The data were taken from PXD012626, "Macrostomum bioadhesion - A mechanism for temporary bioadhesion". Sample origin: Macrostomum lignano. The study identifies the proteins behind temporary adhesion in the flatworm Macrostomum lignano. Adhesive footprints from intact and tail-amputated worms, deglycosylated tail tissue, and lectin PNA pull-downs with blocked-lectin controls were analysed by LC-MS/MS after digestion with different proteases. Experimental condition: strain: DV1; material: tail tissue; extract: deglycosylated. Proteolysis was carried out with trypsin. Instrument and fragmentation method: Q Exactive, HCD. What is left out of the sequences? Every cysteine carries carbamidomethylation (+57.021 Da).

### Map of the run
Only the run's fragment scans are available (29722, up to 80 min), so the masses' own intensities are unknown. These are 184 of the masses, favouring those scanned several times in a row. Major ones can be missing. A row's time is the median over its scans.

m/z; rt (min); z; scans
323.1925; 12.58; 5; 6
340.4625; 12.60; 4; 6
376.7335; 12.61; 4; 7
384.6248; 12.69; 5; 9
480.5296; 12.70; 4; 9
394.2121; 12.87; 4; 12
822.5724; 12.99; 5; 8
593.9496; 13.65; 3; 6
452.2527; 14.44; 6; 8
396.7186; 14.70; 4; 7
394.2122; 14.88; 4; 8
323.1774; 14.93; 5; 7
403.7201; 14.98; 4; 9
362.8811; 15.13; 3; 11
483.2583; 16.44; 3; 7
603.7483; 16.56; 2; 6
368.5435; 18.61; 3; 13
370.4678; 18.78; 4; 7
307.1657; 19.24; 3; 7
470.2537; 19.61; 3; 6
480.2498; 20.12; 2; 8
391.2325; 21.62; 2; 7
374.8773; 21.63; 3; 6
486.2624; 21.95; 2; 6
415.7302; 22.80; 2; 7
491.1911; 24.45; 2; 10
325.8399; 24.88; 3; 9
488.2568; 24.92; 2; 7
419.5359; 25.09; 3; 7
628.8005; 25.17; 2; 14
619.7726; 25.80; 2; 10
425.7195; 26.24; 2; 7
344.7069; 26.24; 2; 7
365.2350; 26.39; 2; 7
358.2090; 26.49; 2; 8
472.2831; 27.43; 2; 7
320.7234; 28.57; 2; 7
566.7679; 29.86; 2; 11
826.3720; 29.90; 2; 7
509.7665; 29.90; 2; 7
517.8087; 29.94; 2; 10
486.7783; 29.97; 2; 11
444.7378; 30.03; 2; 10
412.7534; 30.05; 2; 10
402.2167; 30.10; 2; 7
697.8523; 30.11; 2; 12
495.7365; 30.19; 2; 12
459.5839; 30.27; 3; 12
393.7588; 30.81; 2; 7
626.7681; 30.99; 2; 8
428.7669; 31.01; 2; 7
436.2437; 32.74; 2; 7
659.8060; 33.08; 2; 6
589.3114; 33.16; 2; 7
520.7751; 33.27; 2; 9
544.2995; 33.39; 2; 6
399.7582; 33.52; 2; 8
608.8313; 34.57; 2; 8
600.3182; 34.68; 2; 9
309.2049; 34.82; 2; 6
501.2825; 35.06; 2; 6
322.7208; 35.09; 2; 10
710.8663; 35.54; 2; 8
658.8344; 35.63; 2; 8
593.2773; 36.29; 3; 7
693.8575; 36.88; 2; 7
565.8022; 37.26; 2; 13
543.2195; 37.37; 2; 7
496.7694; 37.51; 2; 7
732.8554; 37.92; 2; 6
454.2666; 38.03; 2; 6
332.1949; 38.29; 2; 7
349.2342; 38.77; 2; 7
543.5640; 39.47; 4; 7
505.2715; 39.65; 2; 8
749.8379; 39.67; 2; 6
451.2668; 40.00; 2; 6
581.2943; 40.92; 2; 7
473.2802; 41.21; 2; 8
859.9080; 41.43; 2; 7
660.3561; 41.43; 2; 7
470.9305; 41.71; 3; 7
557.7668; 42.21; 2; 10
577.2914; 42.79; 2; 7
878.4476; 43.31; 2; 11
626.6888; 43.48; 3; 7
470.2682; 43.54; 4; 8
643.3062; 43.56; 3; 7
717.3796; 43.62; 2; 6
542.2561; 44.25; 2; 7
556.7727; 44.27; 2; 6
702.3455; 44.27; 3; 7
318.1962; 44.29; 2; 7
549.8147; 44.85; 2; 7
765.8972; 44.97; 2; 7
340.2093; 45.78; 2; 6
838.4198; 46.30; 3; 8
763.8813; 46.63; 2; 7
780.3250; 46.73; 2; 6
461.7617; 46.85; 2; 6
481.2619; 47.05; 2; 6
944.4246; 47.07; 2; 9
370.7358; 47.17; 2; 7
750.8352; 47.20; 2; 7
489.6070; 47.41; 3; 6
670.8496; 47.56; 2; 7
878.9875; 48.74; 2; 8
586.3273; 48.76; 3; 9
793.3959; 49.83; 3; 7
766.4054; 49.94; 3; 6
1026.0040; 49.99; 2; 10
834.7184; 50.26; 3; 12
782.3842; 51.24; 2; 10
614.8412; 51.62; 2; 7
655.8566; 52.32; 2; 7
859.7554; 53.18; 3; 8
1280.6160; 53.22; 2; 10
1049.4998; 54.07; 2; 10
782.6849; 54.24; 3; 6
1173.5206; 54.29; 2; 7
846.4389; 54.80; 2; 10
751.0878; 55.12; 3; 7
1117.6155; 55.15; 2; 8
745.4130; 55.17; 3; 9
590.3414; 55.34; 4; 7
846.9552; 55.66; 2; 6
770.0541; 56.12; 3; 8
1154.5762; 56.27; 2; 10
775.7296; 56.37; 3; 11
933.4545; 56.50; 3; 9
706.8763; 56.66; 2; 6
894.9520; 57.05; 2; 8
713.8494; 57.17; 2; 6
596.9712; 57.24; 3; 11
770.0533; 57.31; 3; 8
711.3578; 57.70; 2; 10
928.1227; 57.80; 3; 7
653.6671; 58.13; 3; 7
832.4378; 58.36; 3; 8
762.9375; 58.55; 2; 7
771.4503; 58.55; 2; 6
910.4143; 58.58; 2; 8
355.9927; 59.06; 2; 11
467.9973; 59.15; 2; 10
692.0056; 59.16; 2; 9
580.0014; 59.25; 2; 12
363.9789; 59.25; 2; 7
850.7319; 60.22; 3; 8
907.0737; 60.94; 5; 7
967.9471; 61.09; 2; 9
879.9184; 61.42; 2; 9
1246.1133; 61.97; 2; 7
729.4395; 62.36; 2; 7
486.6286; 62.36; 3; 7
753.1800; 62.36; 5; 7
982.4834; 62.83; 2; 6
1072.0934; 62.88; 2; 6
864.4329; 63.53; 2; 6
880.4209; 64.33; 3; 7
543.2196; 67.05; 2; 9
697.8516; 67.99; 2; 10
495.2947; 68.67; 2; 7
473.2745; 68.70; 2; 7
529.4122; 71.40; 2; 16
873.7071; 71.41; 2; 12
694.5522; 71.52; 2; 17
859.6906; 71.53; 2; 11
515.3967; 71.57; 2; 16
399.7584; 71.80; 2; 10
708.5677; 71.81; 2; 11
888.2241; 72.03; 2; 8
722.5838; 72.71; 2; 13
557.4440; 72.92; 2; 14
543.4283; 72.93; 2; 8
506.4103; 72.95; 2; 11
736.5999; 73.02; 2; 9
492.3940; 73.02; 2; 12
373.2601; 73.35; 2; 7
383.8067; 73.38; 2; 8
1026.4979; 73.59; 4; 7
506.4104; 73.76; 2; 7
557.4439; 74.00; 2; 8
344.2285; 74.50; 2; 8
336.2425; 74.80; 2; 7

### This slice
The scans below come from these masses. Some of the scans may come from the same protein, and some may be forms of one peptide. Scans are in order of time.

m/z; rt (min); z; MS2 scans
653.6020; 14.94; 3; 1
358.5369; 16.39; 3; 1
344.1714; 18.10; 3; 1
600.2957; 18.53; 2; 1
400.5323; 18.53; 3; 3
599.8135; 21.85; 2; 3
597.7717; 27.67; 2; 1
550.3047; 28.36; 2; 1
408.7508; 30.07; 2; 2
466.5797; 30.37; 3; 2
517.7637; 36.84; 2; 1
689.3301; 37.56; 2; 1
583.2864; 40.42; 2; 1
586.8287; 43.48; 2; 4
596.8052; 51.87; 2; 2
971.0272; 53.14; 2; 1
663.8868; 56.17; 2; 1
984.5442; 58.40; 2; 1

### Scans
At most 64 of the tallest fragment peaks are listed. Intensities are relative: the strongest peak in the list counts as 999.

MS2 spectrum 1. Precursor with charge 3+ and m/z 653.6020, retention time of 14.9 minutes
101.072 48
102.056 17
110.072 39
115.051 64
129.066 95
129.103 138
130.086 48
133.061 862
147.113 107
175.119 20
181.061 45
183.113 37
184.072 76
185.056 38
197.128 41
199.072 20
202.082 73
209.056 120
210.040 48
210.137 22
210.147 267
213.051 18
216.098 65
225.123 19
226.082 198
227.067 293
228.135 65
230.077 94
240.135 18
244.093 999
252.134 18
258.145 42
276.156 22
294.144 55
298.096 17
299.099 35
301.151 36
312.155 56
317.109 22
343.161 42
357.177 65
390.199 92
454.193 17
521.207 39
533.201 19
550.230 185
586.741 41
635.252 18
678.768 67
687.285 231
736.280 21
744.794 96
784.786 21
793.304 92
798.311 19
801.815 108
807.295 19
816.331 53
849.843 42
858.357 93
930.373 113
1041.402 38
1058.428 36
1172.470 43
Ranking: {"DQLNDSNNQNEHCNEK": "confident"}
Protein: IF rod domain-containing protein (A0A1I8IT95)
Annotation: 101.07 = immonium Q | 102.06 = immonium E | 110.07 = immonium H | 129.10 = y1-H2O | 130.09 = y1-NH3 | 147.11 = y1 | 184.07 = int. SN-H2O | 202.08 = int. SN | 216.10 = a2 | 226.08 = b2-H2O | 227.07 = b2-NH3 | 228.14 = int. LN | 230.08 = int. ND | 244.09 = b2 | 258.15 = y2-H2O | 276.16 = y2 | 298.10 = int. HC | 299.10 = int. NDS-H2O | 317.11 = int. NDS | 343.16 = int. LND | 357.18 = b3 | 390.20 = y3 | 454.19 = b4-NH3 | 521.21 = y8-NH3^2 | 533.20 = y4-NH3 | 550.23 = y4 | 586.74 = y9^2 | 635.25 = y10-NH3^2 | 678.77 = y11-NH3^2 | 687.29 = y5 | 736.28 = y12-NH3^2 | 744.79 = y12^2 | 793.30 = y13-NH3^2 | 801.82 = y13^2 | 816.33 = y6 | 849.84 = y14-NH3^2 | 858.36 = y14^2 | 930.37 = y7 | 1041.40 = y8-NH3 | 1058.43 = y8 | 1172.47 = y9

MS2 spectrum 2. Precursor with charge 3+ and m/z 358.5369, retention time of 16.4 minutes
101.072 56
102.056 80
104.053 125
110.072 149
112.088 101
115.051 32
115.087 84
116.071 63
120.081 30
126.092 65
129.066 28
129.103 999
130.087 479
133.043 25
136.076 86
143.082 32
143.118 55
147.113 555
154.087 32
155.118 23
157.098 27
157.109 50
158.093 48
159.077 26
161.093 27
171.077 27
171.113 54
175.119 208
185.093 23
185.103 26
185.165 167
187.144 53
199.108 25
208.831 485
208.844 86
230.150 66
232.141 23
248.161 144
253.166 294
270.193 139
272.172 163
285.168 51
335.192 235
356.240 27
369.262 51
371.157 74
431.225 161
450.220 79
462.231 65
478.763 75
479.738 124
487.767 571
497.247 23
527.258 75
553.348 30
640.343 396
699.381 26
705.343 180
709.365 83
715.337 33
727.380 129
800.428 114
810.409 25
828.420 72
Ranking: {"VLRPSADSTK": "confident"}
Protein: SCP domain-containing protein (A0A1I8FZP5)
Annotation: 112.09 = immonium R-NH3 | 116.07 = y2-NH3^2 | 129.10 = y1-H2O | 130.09 = y1-NH3 | 147.11 = y1 | 185.17 = a2 | 230.15 = y2-H2O | 248.16 = y2 | 335.19 = y3 | 369.26 = b3 | 371.16 = int. PSAD | 431.23 = y8^2 | 450.22 = y4 | 478.76 = y9-H2O^2 | 487.77 = y9^2 | 553.35 = b5 | 705.34 = y7

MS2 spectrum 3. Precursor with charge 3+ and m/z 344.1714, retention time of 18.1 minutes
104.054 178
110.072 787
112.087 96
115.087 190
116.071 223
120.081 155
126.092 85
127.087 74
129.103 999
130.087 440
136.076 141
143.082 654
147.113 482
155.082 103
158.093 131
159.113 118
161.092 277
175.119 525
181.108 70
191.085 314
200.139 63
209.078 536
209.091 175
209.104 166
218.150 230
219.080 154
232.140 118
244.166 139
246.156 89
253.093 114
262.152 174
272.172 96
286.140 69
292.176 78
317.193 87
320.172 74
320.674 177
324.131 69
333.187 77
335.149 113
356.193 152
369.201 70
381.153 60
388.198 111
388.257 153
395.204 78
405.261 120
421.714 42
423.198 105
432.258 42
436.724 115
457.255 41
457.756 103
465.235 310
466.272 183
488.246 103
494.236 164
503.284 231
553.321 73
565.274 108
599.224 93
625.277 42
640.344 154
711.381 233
Ranking: {"TSMAHDGLAK": "confident"}
Protein: Uncharacterized protein (BOX15_Mlig011213g1, A0A267F9R6)
Annotation: 104.05 = immonium M | 110.07 = immonium H | 129.10 = y1-H2O | 130.09 = y1-NH3 | 147.11 = y1 | 161.09 = a2 | 200.14 = y2-H2O | 218.15 = y2 | 286.14 = int. DGL | 320.67 = y6^2 | 324.13 = int. AHD | 356.19 = y7^2 | 381.15 = int. AHDG | 388.26 = y4 | 421.71 = y8^2 | 423.20 = int. HDGL | 465.24 = y9^2 | 503.28 = y5 | 640.34 = y6 | 711.38 = y7

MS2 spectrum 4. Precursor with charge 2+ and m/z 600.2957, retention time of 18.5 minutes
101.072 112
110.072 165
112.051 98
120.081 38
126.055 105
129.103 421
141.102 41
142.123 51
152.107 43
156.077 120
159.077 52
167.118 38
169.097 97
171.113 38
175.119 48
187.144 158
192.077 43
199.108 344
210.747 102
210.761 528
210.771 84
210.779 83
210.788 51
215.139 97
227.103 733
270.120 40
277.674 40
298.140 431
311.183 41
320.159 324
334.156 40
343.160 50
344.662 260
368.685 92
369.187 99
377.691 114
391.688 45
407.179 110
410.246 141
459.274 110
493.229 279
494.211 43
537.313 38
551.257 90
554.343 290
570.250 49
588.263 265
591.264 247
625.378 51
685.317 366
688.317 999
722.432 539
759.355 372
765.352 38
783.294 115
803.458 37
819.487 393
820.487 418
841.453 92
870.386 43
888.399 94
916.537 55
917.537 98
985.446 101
Ranking: {"LTPEAPPSHGGH": "confident"}
Protein: T-complex protein 1 subunit alpha (BOX15_Mlig004272g1, A0A267DZD4)
Annotation: 110.07 = immonium H | 156.08 = y1 | 187.14 = a2 | 215.14 = b2 | 270.12 = y3 | 298.14 = int. PEA | 344.66 = y7^2 | 407.18 = y4 | 493.23 = y10^2 | 494.21 = y5 | 591.26 = y6 | 688.32 = y7 | 759.36 = y8 | 870.39 = y9-H2O | 888.40 = y9 | 985.45 = y10

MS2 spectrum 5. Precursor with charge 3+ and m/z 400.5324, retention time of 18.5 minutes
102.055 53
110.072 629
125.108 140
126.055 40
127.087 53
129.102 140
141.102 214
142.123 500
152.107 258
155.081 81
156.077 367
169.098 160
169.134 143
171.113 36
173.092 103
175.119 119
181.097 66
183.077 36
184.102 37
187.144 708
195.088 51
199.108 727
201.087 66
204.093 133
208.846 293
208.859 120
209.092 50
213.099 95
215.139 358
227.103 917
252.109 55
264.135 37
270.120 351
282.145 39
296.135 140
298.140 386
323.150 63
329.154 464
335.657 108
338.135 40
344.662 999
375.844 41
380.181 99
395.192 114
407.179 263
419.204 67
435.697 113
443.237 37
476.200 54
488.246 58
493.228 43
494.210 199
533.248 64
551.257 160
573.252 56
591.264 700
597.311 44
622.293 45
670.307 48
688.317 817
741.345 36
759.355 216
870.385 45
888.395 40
Same neutral mass as scan 4, in a different charge state and at about the same time. Shared peaks include that scan's y4, y5, y6, y7, y7^2, y8, y9 and y10^2.
Ranking: {"LTPEAPPSHGGH": "confident"}
Protein: T-complex protein 1 subunit alpha (BOX15_Mlig004272g1, A0A267DZD4)
Annotation: 102.06 = immonium E | 110.07 = immonium H | 141.10 = int. AP-CO | 156.08 = y1 | 169.10 = int. AP | 171.11 = int. TP-CO | 173.09 = int. EA-CO | 181.10 = int. TP-H2O | 183.08 = int. EA-H2O | 187.14 = a2 | 195.09 = y2-H2O | 199.11 = int. TP | 201.09 = int. EA | 204.09 = y4^2 | 209.09 = int. PE-H2O | 213.10 = y2 | 215.14 = b2 | 227.10 = int. PE | 252.11 = y3-H2O | 264.14 = int. PPS-H2O | 270.12 = y3 | 282.15 = int. PPS | 296.14 = y6^2 | 298.14 = int. PEA | 329.15 = y10^3 | 335.66 = y7-H2O^2 | 344.66 = y7^2 | 380.18 = y8^2 | 395.19 = int. PEAP | 407.18 = y4 | 419.20 = int. PPSH | 435.70 = y9-H2O^2 | 476.20 = y5-H2O | 493.23 = y10^2 | 494.21 = y5 | 533.25 = int. PPSHGG | 573.25 = y6-H2O | 591.26 = y6 | 670.31 = y7-H2O | 688.32 = y7 | 741.35 = y8-H2O | 759.36 = y8 | 870.39 = y9-H2O | 888.40 = y9

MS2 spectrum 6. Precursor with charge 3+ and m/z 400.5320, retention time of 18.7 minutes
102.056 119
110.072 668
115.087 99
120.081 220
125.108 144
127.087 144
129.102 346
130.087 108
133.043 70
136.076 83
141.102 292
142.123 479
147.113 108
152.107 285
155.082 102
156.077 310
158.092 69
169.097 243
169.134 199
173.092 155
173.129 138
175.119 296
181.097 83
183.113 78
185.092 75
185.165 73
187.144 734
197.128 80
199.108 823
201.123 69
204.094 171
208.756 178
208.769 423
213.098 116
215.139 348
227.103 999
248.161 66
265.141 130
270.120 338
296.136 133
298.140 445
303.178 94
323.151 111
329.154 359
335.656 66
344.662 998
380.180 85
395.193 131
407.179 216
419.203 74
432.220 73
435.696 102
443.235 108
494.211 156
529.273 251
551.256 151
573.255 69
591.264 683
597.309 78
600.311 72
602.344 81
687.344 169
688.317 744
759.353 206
Same precursor as scan 5 and at about the same time. Recurring here: scan 5's y5, y6, y6^2, y7, y7^2, y8, y8^2 and y10^3.
Ranking: {"LTPEAPPSHGGH": "confident"}
Protein: T-complex protein 1 subunit alpha (BOX15_Mlig004272g1, A0A267DZD4)
Annotation: 102.06 = immonium E | 110.07 = immonium H | 141.10 = int. AP-CO | 156.08 = y1 | 169.10 = int. AP | 181.10 = int. TP-H2O | 185.09 = int. PS | 187.14 = a2 | 197.13 = b2-H2O | 199.11 = int. TP | 204.09 = y4^2 | 213.10 = y2 | 215.14 = b2 | 227.10 = int. PE | 270.12 = y3 | 296.14 = y6^2 | 298.14 = int. PEA | 329.15 = y10^3 | 335.66 = y7-H2O^2 | 344.66 = y7^2 | 380.18 = y8^2 | 395.19 = int. PEAP | 407.18 = y4 | 419.20 = int. PPSH | 435.70 = y9-H2O^2 | 494.21 = y5 | 573.26 = y6-H2O | 591.26 = y6 | 688.32 = y7 | 759.35 = y8

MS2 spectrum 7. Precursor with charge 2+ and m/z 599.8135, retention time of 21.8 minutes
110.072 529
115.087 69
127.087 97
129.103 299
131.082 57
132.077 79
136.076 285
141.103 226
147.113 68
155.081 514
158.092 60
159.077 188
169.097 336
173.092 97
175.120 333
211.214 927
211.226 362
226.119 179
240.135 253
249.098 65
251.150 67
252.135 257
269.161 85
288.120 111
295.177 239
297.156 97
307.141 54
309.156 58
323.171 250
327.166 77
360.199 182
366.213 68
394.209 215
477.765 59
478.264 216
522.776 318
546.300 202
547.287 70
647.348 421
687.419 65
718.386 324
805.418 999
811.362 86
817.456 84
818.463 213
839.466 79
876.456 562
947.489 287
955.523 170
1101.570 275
Ranking: {"PGPAASATSVGAGR": "confident"}
Protein: Protein transport protein Sec61 subunit beta (BOX15_Mlig027617g1, A0A267ETK4)
Annotation: 127.09 = a2 | 131.08 = int. AS-CO | 141.10 = int. PA-CO | 155.08 = b2 | 158.09 = y1-NH3 | 159.08 = int. AS | 169.10 = int. PA | 173.09 = int. AT | 175.12 = y1 | 226.12 = int. GPA | 240.14 = int. PAA | 252.14 = b3 | 295.18 = a4 | 297.16 = int. GPAA | 323.17 = b4 | 327.17 = int. PAAS | 360.20 = y4 | 366.21 = a5 | 394.21 = b5 | 522.78 = y12^2 | 546.30 = y6 | 647.35 = y7 | 718.39 = y8 | 805.42 = y9 | 876.46 = y10 | 947.49 = y11 | 1101.57 = y13

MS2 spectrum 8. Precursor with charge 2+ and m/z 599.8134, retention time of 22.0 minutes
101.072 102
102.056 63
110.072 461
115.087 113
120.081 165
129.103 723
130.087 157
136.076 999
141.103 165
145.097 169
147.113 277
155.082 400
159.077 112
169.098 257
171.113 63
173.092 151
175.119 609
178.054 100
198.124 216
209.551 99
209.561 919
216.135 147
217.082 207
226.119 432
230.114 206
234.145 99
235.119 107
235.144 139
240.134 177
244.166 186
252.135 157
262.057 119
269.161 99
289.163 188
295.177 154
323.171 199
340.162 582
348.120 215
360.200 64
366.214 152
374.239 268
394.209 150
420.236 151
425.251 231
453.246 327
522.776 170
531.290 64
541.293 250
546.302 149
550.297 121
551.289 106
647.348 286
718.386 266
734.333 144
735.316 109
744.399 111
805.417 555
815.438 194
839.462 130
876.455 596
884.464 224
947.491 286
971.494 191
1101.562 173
The same precursor as scan 7 and at about the same time. The peaks in common include that scan's y6, y7, y8, y9, y10, y11, y12^2 and y13.
Ranking: {"PGPAASATSVGAGR": "confident"}
Protein: Protein transport protein Sec61 subunit beta (BOX15_Mlig027617g1, A0A267ETK4)
Annotation: 155.08 = b2 | 175.12 = y1 | 226.12 = int. GPA | 230.11 = int. AAS | 240.13 = int. PAA | 252.14 = b3 | 295.18 = a4 | 323.17 = b4 | 360.20 = y4 | 366.21 = a5 | 394.21 = b5 | 522.78 = y12^2 | 546.30 = y6 | 551.29 = y13^2 | 647.35 = y7 | 718.39 = y8 | 805.42 = y9 | 876.46 = y10 | 947.49 = y11 | 1101.56 = y13

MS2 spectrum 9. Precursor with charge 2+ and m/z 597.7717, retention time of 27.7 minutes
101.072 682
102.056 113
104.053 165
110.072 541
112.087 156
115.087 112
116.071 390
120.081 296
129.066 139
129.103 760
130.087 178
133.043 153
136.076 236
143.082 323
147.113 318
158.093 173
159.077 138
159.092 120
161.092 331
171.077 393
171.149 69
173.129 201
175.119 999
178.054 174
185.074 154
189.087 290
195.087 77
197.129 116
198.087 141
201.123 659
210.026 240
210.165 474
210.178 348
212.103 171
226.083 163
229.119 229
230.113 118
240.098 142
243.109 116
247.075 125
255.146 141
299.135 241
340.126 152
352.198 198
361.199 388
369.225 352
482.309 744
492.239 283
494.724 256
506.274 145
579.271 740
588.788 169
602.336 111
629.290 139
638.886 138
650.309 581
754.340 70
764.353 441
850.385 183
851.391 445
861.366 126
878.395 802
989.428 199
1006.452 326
Ranking: {"STQNNASMWR": "confident"}
Protein: Protein transport protein Sec61 subunit beta (BOX15_Mlig027617g1, A0A267ETK4)
Annotation: 101.07 = immonium Q | 104.05 = immonium M | 112.09 = immonium R-NH3 | 158.09 = y1-NH3 | 159.09 = immonium W | 161.09 = a2 | 171.08 = b2-H2O | 175.12 = y1 | 189.09 = b2 | 299.14 = b3-H2O | 361.20 = y2 | 492.24 = y3 | 494.72 = y8-H2O^2 | 579.27 = y4 | 650.31 = y5 | 764.35 = y6 | 861.37 = y7-NH3 | 878.40 = y7 | 989.43 = y8-NH3 | 1006.45 = y8

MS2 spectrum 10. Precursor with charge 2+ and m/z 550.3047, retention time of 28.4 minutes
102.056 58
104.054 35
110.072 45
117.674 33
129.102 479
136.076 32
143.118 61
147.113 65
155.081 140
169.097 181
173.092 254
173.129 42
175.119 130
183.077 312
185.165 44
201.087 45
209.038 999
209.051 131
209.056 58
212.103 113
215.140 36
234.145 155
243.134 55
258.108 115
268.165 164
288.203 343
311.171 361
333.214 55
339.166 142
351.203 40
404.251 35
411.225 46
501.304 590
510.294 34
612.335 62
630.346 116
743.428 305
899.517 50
Ranking: {"EAGVLEPAVSK": "confident"}
Protein: T-complex protein 1 subunit alpha (BOX15_Mlig004272g1, A0A267DZD4)
Annotation: 102.06 = a1 | 129.10 = y1-H2O | 147.11 = y1 | 173.09 = a2 | 183.08 = b2-H2O | 201.09 = b2 | 234.15 = y2 | 258.11 = b3 | 268.17 = int. PAV | 333.21 = y3 | 339.17 = b4-H2O | 404.25 = y4 | 411.23 = int. LEPA | 501.30 = y5 | 612.34 = y6-H2O | 630.35 = y6 | 743.43 = y7 | 899.52 = y9

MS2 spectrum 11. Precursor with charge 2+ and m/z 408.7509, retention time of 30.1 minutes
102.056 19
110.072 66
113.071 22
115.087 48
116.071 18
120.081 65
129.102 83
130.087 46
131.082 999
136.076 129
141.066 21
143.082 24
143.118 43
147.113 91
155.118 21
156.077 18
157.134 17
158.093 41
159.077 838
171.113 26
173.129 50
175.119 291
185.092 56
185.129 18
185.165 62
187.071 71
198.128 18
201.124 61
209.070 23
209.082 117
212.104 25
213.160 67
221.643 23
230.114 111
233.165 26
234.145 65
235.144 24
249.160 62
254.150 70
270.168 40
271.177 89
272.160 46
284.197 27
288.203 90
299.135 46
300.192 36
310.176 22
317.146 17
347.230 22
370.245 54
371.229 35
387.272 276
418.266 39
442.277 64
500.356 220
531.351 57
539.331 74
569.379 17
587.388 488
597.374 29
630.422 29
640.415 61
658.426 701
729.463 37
Ranking: {"SAASIVLR": "confident"}
Protein: T-complex protein 1 subunit alpha (BOX15_Mlig004272g1, A0A267DZD4)
Annotation: 115.09 = int. AA-CO | 131.08 = a2 | 141.07 = b2-H2O | 143.08 = int. AA | 158.09 = y1-NH3 | 159.08 = b2 | 173.13 = int. SI-CO | 175.12 = y1 | 185.17 = int. IV-CO | 201.12 = int. SI | 212.10 = b3-H2O | 213.16 = int. IV | 230.11 = b3 | 254.15 = int. ASI-H2O | 271.18 = y2-NH3 | 272.16 = int. ASI | 288.20 = y2 | 299.14 = b4-H2O | 300.19 = int. SIV | 317.15 = b4 | 370.25 = y3-NH3 | 371.23 = int. ASIV | 387.27 = y3 | 500.36 = y4 | 569.38 = y5-H2O | 587.39 = y5 | 640.42 = y6-H2O | 658.43 = y6 | 729.46 = y7

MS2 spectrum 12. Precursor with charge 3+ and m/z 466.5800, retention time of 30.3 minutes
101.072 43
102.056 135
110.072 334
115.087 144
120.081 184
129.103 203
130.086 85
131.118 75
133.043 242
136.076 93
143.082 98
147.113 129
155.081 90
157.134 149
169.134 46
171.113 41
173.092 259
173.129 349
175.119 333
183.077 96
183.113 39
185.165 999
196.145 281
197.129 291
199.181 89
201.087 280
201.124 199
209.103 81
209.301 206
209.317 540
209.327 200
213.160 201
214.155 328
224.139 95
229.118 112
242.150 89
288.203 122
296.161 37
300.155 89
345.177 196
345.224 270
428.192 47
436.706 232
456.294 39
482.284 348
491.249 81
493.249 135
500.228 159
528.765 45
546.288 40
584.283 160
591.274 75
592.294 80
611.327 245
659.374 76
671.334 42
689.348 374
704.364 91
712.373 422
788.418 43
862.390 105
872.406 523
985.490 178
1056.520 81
Ranking: {"LVEALCTEHGIR": "confident"}
Protein: Uncharacterized protein (BOX15_Mlig011213g1, A0A267F9R6)
Annotation: 102.06 = immonium E | 110.07 = immonium H | 133.04 = immonium C(cam) | 171.11 = int. GI | 173.09 = int. EA-CO | 175.12 = y1 | 183.08 = int. EA-H2O | 185.17 = a2 | 201.09 = int. EA | 201.12 = int. VE-CO | 213.16 = b2 | 229.12 = int. VE | 288.20 = y2 | 300.16 = int. VEA | 345.22 = y3 | 428.19 = y7-NH3^2 | 436.71 = y7^2 | 482.28 = y4 | 493.25 = y8^2 | 528.77 = y9^2 | 584.28 = y10-H2O^2 | 611.33 = y5 | 712.37 = y6 | 872.41 = y7 | 985.49 = y8 | 1056.52 = y9

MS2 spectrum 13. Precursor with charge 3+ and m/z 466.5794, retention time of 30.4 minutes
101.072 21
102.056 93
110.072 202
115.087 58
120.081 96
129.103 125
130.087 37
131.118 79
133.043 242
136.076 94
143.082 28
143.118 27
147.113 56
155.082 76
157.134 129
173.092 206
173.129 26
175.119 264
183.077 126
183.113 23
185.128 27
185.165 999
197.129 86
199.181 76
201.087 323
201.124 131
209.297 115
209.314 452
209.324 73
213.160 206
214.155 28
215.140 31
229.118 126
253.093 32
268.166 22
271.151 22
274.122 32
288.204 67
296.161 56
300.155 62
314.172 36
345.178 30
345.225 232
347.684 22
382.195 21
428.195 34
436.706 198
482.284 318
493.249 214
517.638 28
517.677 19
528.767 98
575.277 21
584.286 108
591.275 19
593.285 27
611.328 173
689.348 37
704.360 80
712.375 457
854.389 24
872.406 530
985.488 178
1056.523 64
The same precursor as scan 12 and at about the same time. Shared peaks include that scan's y5, y6, y7, y7^2, y8, y8^2, y9 and y9^2.
Ranking: {"LVEALCTEHGIR": "confident"}
Protein: Uncharacterized protein (BOX15_Mlig011213g1, A0A267F9R6)
Annotation: 102.06 = immonium E | 110.07 = immonium H | 133.04 = immonium C(cam) | 157.13 = int. AL-CO | 173.09 = int. EA-CO | 175.12 = y1 | 183.08 = int. EA-H2O | 185.13 = int. AL | 185.17 = a2 | 201.09 = int. EA | 201.12 = int. VE-CO | 213.16 = b2 | 229.12 = int. VE | 274.12 = int. LC | 288.20 = y2 | 296.16 = int. EAL-H2O | 300.16 = int. VEA | 314.17 = int. EAL | 345.23 = y3 | 347.68 = y6-H2O^2 | 428.20 = y7-NH3^2 | 436.71 = y7^2 | 482.28 = y4 | 493.25 = y8^2 | 528.77 = y9^2 | 584.29 = y10-H2O^2 | 593.29 = y10^2 | 611.33 = y5 | 712.38 = y6 | 854.39 = y7-H2O | 872.41 = y7 | 985.49 = y8 | 1056.52 = y9

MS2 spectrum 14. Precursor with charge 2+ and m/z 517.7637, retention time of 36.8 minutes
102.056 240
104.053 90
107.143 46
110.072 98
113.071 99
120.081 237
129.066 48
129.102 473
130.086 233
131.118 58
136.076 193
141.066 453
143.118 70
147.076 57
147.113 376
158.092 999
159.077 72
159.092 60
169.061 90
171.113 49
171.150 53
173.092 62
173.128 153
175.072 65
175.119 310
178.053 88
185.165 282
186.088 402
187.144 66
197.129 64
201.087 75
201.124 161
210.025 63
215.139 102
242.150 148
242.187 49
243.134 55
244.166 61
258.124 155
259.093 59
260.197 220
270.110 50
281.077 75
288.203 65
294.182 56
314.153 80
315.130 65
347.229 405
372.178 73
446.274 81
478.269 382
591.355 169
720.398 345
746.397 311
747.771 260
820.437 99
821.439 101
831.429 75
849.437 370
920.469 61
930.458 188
Ranking: {"NAEELMSLK": "confident"}
Protein: T-complex protein 1 subunit alpha (BOX15_Mlig004272g1, A0A267DZD4)
Annotation: 102.06 = immonium E | 104.05 = immonium M | 129.10 = y1-H2O | 130.09 = y1-NH3 | 147.11 = y1 | 158.09 = a2 | 169.06 = b2-NH3 | 173.09 = int. AE-CO | 173.13 = int. SL-CO | 186.09 = b2 | 201.09 = int. AE | 201.12 = int. SL | 215.14 = int. EL-CO | 242.19 = y2-H2O | 243.13 = int. EL | 259.09 = int. EE | 260.20 = y2 | 315.13 = b3 | 347.23 = y3 | 372.18 = int. EEL | 478.27 = y4 | 591.36 = y5 | 720.40 = y6 | 831.43 = y7-H2O | 849.44 = y7 | 920.47 = y8

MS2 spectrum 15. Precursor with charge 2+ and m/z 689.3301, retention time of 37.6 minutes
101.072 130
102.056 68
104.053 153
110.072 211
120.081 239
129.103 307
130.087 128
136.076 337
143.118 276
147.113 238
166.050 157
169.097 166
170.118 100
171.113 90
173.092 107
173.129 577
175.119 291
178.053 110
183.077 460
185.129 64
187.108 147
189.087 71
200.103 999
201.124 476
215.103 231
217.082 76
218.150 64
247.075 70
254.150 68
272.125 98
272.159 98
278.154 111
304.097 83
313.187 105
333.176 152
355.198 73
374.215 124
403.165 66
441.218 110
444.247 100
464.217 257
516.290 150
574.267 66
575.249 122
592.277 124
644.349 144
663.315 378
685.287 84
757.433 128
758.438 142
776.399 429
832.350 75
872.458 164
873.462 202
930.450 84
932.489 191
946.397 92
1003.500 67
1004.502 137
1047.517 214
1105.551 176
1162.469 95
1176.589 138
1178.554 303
Ranking: {"AQMDGVIAQMGEK": "confident"}
Protein: Glutathione transferase (A0A1I8FC92)
Annotation: 101.07 = immonium Q | 102.06 = immonium E | 104.05 = immonium M | 129.10 = y1-H2O | 130.09 = y1-NH3 | 147.11 = y1 | 183.08 = b2-NH3 | 200.10 = b2 | 272.13 = int. DGV | 304.10 = int. MDG | 313.19 = int. IAQ | 333.18 = y3 | 403.17 = int. MDGV | 464.22 = y4 | 574.27 = y5-H2O | 575.25 = y5-NH3 | 592.28 = y5 | 663.32 = y6 | 776.40 = y7 | 932.49 = y9 | 1047.52 = y10 | 1178.55 = y11

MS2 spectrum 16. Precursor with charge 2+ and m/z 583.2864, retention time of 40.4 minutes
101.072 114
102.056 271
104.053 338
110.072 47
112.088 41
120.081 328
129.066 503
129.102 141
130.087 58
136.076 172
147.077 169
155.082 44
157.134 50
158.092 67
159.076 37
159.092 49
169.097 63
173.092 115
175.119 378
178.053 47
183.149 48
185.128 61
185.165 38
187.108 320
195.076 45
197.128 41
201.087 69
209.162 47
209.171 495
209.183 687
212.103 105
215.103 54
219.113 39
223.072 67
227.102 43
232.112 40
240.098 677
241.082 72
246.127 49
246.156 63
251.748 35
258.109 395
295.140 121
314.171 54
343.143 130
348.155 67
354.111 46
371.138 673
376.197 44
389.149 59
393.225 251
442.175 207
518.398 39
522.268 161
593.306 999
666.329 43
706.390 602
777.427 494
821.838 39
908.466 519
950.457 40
Ranking: {"EQMAIAEFAR": "confident"}
Protein: T-complex protein 1 subunit alpha (BOX15_Mlig004272g1, A0A267DZD4)
Annotation: 101.07 = immonium Q | 102.06 = a1 | 104.05 = immonium M | 112.09 = immonium R-NH3 | 120.08 = immonium F | 157.13 = int. AI-CO | 158.09 = y1-NH3 | 173.09 = int. AE-CO | 175.12 = y1 | 185.13 = int. AI | 201.09 = int. AE | 219.11 = int. FA | 240.10 = b2-H2O | 241.08 = b2-NH3 | 246.16 = y2 | 258.11 = b2 | 314.17 = int. IAE | 348.16 = int. AEF | 371.14 = b3-H2O | 376.20 = y3-NH3 | 389.15 = b3 | 393.23 = y3 | 442.18 = b4-H2O | 522.27 = y4 | 593.31 = y5 | 706.39 = y6 | 777.43 = y7 | 908.47 = y8

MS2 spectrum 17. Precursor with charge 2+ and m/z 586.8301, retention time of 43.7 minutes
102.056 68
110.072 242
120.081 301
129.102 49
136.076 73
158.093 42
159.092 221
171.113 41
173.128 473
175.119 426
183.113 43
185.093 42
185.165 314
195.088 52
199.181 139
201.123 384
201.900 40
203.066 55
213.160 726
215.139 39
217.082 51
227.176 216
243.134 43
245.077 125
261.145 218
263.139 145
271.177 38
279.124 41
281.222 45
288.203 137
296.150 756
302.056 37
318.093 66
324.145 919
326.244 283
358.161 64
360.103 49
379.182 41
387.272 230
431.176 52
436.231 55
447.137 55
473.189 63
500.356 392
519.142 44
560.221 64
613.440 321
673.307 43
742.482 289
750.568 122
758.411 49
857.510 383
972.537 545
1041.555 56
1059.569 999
Ranking: {"ISDDELIVIR": "confident"}
Protein: T-complex protein 1 subunit alpha (BOX15_Mlig004272g1, A0A267DZD4)
Annotation: 102.06 = immonium E | 158.09 = y1-NH3 | 173.13 = a2 | 175.12 = y1 | 183.11 = b2-H2O | 185.17 = int. IV-CO | 199.18 = int. LI-CO | 201.12 = b2 | 203.07 = int. SD | 213.16 = int. IV | 215.14 = int. EL-CO | 217.08 = int. DE-CO | 227.18 = int. LI | 243.13 = int. EL | 245.08 = int. DE | 271.18 = y2-NH3 | 288.20 = y2 | 318.09 = int. SDD | 326.24 = int. LIV | 358.16 = int. DEL | 360.10 = int. DDE | 387.27 = y3 | 431.18 = b4 | 447.14 = int. SDDE | 473.19 = int. DDEL | 500.36 = y4 | 560.22 = b5 | 613.44 = y5 | 673.31 = b6 | 742.48 = y6 | 857.51 = y7 | 972.54 = y8 | 1041.56 = y9-H2O | 1059.57 = y9

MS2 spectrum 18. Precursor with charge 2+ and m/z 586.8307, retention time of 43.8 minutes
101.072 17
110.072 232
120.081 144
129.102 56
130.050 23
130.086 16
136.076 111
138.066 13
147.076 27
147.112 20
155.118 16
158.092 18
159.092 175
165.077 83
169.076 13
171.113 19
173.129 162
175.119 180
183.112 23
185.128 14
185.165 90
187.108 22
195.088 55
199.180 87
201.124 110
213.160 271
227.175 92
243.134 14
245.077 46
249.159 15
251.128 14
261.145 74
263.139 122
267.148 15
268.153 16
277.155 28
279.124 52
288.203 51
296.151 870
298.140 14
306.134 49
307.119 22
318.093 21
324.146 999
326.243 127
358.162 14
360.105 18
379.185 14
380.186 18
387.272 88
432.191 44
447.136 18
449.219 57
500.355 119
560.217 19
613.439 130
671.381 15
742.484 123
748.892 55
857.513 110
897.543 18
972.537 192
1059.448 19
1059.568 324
Same precursor as scan 17 and at about the same time. Recurring here: that scan's y2, y3, y4, y5, y6, y7, y8 and y9.
Ranking: {"ISDDELIVIR": "confident"}
Protein: T-complex protein 1 subunit alpha (BOX15_Mlig004272g1, A0A267DZD4)
Annotation: 158.09 = y1-NH3 | 173.13 = a2 | 175.12 = y1 | 183.11 = b2-H2O | 201.12 = b2 | 288.20 = y2 | 298.14 = b3-H2O | 318.09 = int. SDD | 326.24 = int. LIV | 358.16 = int. DEL | 360.11 = int. DDE | 387.27 = y3 | 447.14 = int. SDDE | 500.36 = y4 | 560.22 = b5 | 613.44 = y5 | 742.48 = y6 | 857.51 = y7 | 972.54 = y8 | 1059.57 = y9

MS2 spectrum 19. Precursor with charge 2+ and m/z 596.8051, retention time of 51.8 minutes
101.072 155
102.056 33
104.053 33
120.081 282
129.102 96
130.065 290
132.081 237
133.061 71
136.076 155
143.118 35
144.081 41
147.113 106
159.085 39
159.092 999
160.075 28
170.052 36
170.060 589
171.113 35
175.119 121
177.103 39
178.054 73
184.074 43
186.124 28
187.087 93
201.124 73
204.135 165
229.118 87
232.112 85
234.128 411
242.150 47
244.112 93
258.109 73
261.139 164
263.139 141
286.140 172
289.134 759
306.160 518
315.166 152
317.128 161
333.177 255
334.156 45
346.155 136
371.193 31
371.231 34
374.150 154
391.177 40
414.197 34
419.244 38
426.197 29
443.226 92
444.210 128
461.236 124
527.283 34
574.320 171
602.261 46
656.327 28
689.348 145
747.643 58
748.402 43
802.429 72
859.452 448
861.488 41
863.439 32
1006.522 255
Ranking: {"WFGLDLQEGK": "confident"}
Protein: T-complex protein 1 subunit alpha (BOX15_Mlig004272g1, A0A267DZD4)
Annotation: 101.07 = immonium Q | 102.06 = immonium E | 120.08 = immonium F | 129.10 = y1-H2O | 143.12 = int. GL-CO | 147.11 = y1 | 159.09 = immonium W | 171.11 = int. GL | 186.12 = y2-H2O | 201.12 = int. LD-CO | 204.14 = y2 | 229.12 = int. LD | 242.15 = int. LQ | 258.11 = int. QE | 286.14 = int. GLD | 306.16 = a2 | 315.17 = y3-H2O | 333.18 = y3 | 334.16 = b2 | 371.19 = int. LQE | 391.18 = b3 | 443.23 = y4-H2O | 444.21 = y4-NH3 | 461.24 = y4 | 574.32 = y5 | 689.35 = y6 | 802.43 = y7 | 859.45 = y8 | 1006.52 = y9

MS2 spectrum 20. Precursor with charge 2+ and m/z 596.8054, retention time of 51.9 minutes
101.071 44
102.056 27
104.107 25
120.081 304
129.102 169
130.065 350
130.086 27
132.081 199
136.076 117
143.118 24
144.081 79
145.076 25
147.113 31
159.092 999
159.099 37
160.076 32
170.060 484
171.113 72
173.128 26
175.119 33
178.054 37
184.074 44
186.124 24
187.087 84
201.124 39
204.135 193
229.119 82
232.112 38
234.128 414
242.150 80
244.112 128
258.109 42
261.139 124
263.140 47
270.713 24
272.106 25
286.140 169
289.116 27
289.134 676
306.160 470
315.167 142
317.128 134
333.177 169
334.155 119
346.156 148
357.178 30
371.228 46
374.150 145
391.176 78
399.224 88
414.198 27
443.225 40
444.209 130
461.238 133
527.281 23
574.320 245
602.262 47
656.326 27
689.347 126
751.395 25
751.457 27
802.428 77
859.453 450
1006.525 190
The same precursor as scan 19 and at about the same time. The peaks in common include scan 19's y2, y3, y4, y5, y6, y7, y8 and y9.
Ranking: {"WFGLDLQEGK": "confident"}
Protein: T-complex protein 1 subunit alpha (BOX15_Mlig004272g1, A0A267DZD4)
Annotation: 101.07 = immonium Q | 102.06 = immonium E | 120.08 = immonium F | 129.10 = y1-H2O | 130.09 = y1-NH3 | 143.12 = int. GL-CO | 147.11 = y1 | 159.09 = immonium W | 171.11 = int. GL | 186.12 = y2-H2O | 201.12 = int. LD-CO | 204.14 = y2 | 229.12 = int. LD | 242.15 = int. LQ | 258.11 = int. QE | 286.14 = int. GLD | 306.16 = a2 | 315.17 = y3-H2O | 333.18 = y3 | 334.16 = b2 | 357.18 = int. DLQ | 391.18 = b3 | 399.22 = int. GLDL | 443.23 = y4-H2O | 444.21 = y4-NH3 | 461.24 = y4 | 574.32 = y5 | 689.35 = y6 | 802.43 = y7 | 859.45 = y8 | 1006.53 = y9

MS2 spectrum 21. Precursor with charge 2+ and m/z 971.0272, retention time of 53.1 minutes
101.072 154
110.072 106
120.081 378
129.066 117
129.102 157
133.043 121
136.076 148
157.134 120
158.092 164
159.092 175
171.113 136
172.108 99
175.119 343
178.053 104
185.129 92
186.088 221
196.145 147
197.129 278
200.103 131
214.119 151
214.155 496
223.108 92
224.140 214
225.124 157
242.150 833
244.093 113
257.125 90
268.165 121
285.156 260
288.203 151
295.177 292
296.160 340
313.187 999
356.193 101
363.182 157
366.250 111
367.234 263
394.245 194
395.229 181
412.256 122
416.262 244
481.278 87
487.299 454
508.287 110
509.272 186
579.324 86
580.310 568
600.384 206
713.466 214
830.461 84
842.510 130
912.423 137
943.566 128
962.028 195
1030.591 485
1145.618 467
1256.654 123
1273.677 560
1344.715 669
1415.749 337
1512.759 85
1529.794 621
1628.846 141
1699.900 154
Ranking: {"QLAVNAAQDSTELLAQLR": "confident"}
Protein: T-complex protein 1 subunit alpha (BOX15_Mlig004272g1, A0A267DZD4)
Annotation: 101.07 = a1 | 157.13 = int. LA-CO | 158.09 = y1-NH3 | 171.11 = int. AV | 172.11 = int. AQ-CO | 175.12 = y1 | 185.13 = int. LA | 186.09 = int. NA | 200.10 = int. AQ | 214.12 = int. VN | 214.16 = a2 | 224.14 = b2-H2O | 225.12 = b2-NH3 | 242.15 = b2 | 244.09 = int. QD | 257.13 = int. NAA | 285.16 = int. AVN | 288.20 = y2 | 295.18 = b3-H2O | 296.16 = b3-NH3 | 313.19 = b3 | 356.19 = int. AVNA | 394.25 = b4-H2O | 395.23 = b4-NH3 | 412.26 = b4 | 416.26 = y3 | 487.30 = y4 | 508.29 = b5-H2O | 509.27 = b5-NH3 | 579.32 = b6-H2O | 580.31 = b6-NH3 | 600.38 = y5 | 713.47 = y6 | 842.51 = y7 | 943.57 = y8 | 962.03 = p-H2O^2 | 1030.59 = y9 | 1145.62 = y10 | 1256.65 = y11-NH3 | 1273.68 = y11 | 1344.72 = y12 | 1415.75 = y13 | 1512.76 = y14-NH3 | 1529.79 = y14 | 1699.90 = y16

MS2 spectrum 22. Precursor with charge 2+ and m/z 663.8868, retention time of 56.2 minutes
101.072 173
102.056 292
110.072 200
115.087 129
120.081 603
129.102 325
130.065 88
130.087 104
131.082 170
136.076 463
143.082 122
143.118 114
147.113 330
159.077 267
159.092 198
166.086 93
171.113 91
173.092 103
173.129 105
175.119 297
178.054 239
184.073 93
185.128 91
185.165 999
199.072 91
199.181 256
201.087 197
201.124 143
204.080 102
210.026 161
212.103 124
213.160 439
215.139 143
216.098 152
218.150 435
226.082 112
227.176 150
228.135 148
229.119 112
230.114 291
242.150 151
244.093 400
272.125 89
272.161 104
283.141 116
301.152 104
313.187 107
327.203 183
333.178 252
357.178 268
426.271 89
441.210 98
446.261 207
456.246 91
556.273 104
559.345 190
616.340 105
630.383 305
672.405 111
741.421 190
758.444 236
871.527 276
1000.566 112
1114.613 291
Ranking: {"VLNELQALLDAK": "confident"}
Protein: IF rod domain-containing protein (A0A1I8IT95)
Annotation: 101.07 = immonium Q | 102.06 = immonium E | 129.10 = y1-H2O | 130.09 = y1-NH3 | 147.11 = y1 | 185.17 = a2 | 201.12 = y2-NH3 | 213.16 = b2 | 218.15 = y2 | 313.19 = int. LQA | 327.20 = b3 | 333.18 = y3 | 357.18 = int. LNE | 426.27 = int. LQAL | 446.26 = y4 | 456.25 = b4 | 559.35 = y5 | 630.38 = y6 | 741.42 = y7-NH3 | 758.44 = y7 | 871.53 = y8 | 1000.57 = y9 | 1114.61 = y10

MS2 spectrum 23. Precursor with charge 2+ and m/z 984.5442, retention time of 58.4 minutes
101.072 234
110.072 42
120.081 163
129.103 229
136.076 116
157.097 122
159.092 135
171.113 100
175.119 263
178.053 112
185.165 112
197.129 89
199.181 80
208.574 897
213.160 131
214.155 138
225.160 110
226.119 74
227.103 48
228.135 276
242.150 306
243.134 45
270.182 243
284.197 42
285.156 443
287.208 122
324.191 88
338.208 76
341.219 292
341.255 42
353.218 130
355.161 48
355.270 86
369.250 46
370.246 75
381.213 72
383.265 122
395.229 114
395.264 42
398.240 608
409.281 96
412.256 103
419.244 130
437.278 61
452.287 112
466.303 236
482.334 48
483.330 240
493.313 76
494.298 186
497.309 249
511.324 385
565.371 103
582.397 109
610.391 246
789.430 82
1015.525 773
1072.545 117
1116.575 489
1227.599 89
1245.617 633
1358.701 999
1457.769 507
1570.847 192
Ranking: {"LGVQLVIETPEQLELMR": "confident"}
Protein: T-complex protein 1 subunit alpha (BOX15_Mlig004272g1, A0A267DZD4)
Annotation: 101.07 = immonium Q | 129.10 = int. GV-CO | 157.10 = int. GV | 171.11 = b2 | 175.12 = y1 | 185.17 = int. LV-CO | 213.16 = int. LV | 214.16 = int. QL-CO | 227.10 = int. PE | 228.14 = int. VQ | 242.15 = int. QL | 243.13 = int. IE | 270.18 = b3 | 285.16 = int. GVQ | 341.22 = int. VQL | 355.16 = int. PEQ | 370.25 = a4 | 381.21 = b4-NH3 | 398.24 = b4 | 419.24 = y3 | 483.33 = a5 | 493.31 = b5-H2O | 494.30 = b5-NH3 | 511.32 = b5 | 582.40 = a6 | 610.39 = b6 | 789.43 = y6 | 1015.53 = y8 | 1116.58 = y9 | 1227.60 = y10-H2O | 1245.62 = y10 | 1358.70 = y11 | 1457.77 = y12 | 1570.85 = y13

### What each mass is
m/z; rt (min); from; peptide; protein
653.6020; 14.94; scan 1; DQLNDSNNQNEHCNEK; IF rod domain-containing protein (A0A1I8IT95)
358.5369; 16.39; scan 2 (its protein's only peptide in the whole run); VLRPSADSTK; SCP domain-containing protein (A0A1I8FZP5) (rests on one peptide)
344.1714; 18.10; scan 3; TSMAHDGLAK; Uncharacterized protein (A0A267F9R6)
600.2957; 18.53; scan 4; LTPEAPPSHGGH; T-complex protein 1 subunit alpha (A0A267DZD4)
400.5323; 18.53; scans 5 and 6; LTPEAPPSHGGH; T-complex protein 1 subunit alpha (A0A267DZD4)
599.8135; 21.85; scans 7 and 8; PGPAASATSVGAGR; Protein transport protein Sec61 subunit beta (A0A267ETK4)
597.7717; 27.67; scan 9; STQNNASMWR; Protein transport protein Sec61 subunit beta (A0A267ETK4)
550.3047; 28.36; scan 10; EAGVLEPAVSK; T-complex protein 1 subunit alpha (A0A267DZD4)
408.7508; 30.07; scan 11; SAASIVLR; T-complex protein 1 subunit alpha (A0A267DZD4)
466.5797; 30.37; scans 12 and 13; LVEALCTEHGIR; Uncharacterized protein (A0A267F9R6)
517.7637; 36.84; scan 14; NAEELMSLK; T-complex protein 1 subunit alpha (A0A267DZD4)
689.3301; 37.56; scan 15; AQMDGVIAQMGEK; Glutathione transferase (A0A1I8FC92)
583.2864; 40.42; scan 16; EQMAIAEFAR; T-complex protein 1 subunit alpha (A0A267DZD4)
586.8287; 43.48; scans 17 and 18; ISDDELIVIR; T-complex protein 1 subunit alpha (A0A267DZD4)
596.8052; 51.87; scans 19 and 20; WFGLDLQEGK; T-complex protein 1 subunit alpha (A0A267DZD4)
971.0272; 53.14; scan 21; QLAVNAAQDSTELLAQLR; T-complex protein 1 subunit alpha (A0A267DZD4)
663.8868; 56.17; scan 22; VLNELQALLDAK; IF rod domain-containing protein (A0A1I8IT95)
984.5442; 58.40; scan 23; LGVQLVIETPEQLELMR; T-complex protein 1 subunit alpha (A0A267DZD4)

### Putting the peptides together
- Scans 1 and 22: 2 peptides of IF rod domain-containing protein (A0A1I8IT95). These scans cover residues 519-534 and 752-763 of its 897 residues.
- Scans 3, 12 and 13: 2 peptides of Uncharacterized protein (BOX15_Mlig011213g1, A0A267F9R6). These scans cover residues 26-35 and 66-77 of its 134 residues.
- Scans 4, 5, 6, 10, 11, 14, 16, 17, 18, 19, 20, 21 and 23: 9 peptides of T-complex protein 1 subunit alpha (BOX15_Mlig004272g1, A0A267DZD4). These scans cover residues 111-119, 256-272, 364-373, 379-386, 442-451, 459-476, 493-502, 508-518 and 541-552 of its 552 residues.
- Scans 7, 8 and 9: 2 peptides of Protein transport protein Sec61 subunit beta (BOX15_Mlig027617g1, A0A267ETK4). These scans cover residues 2-15 and 48-57 of its 96 residues.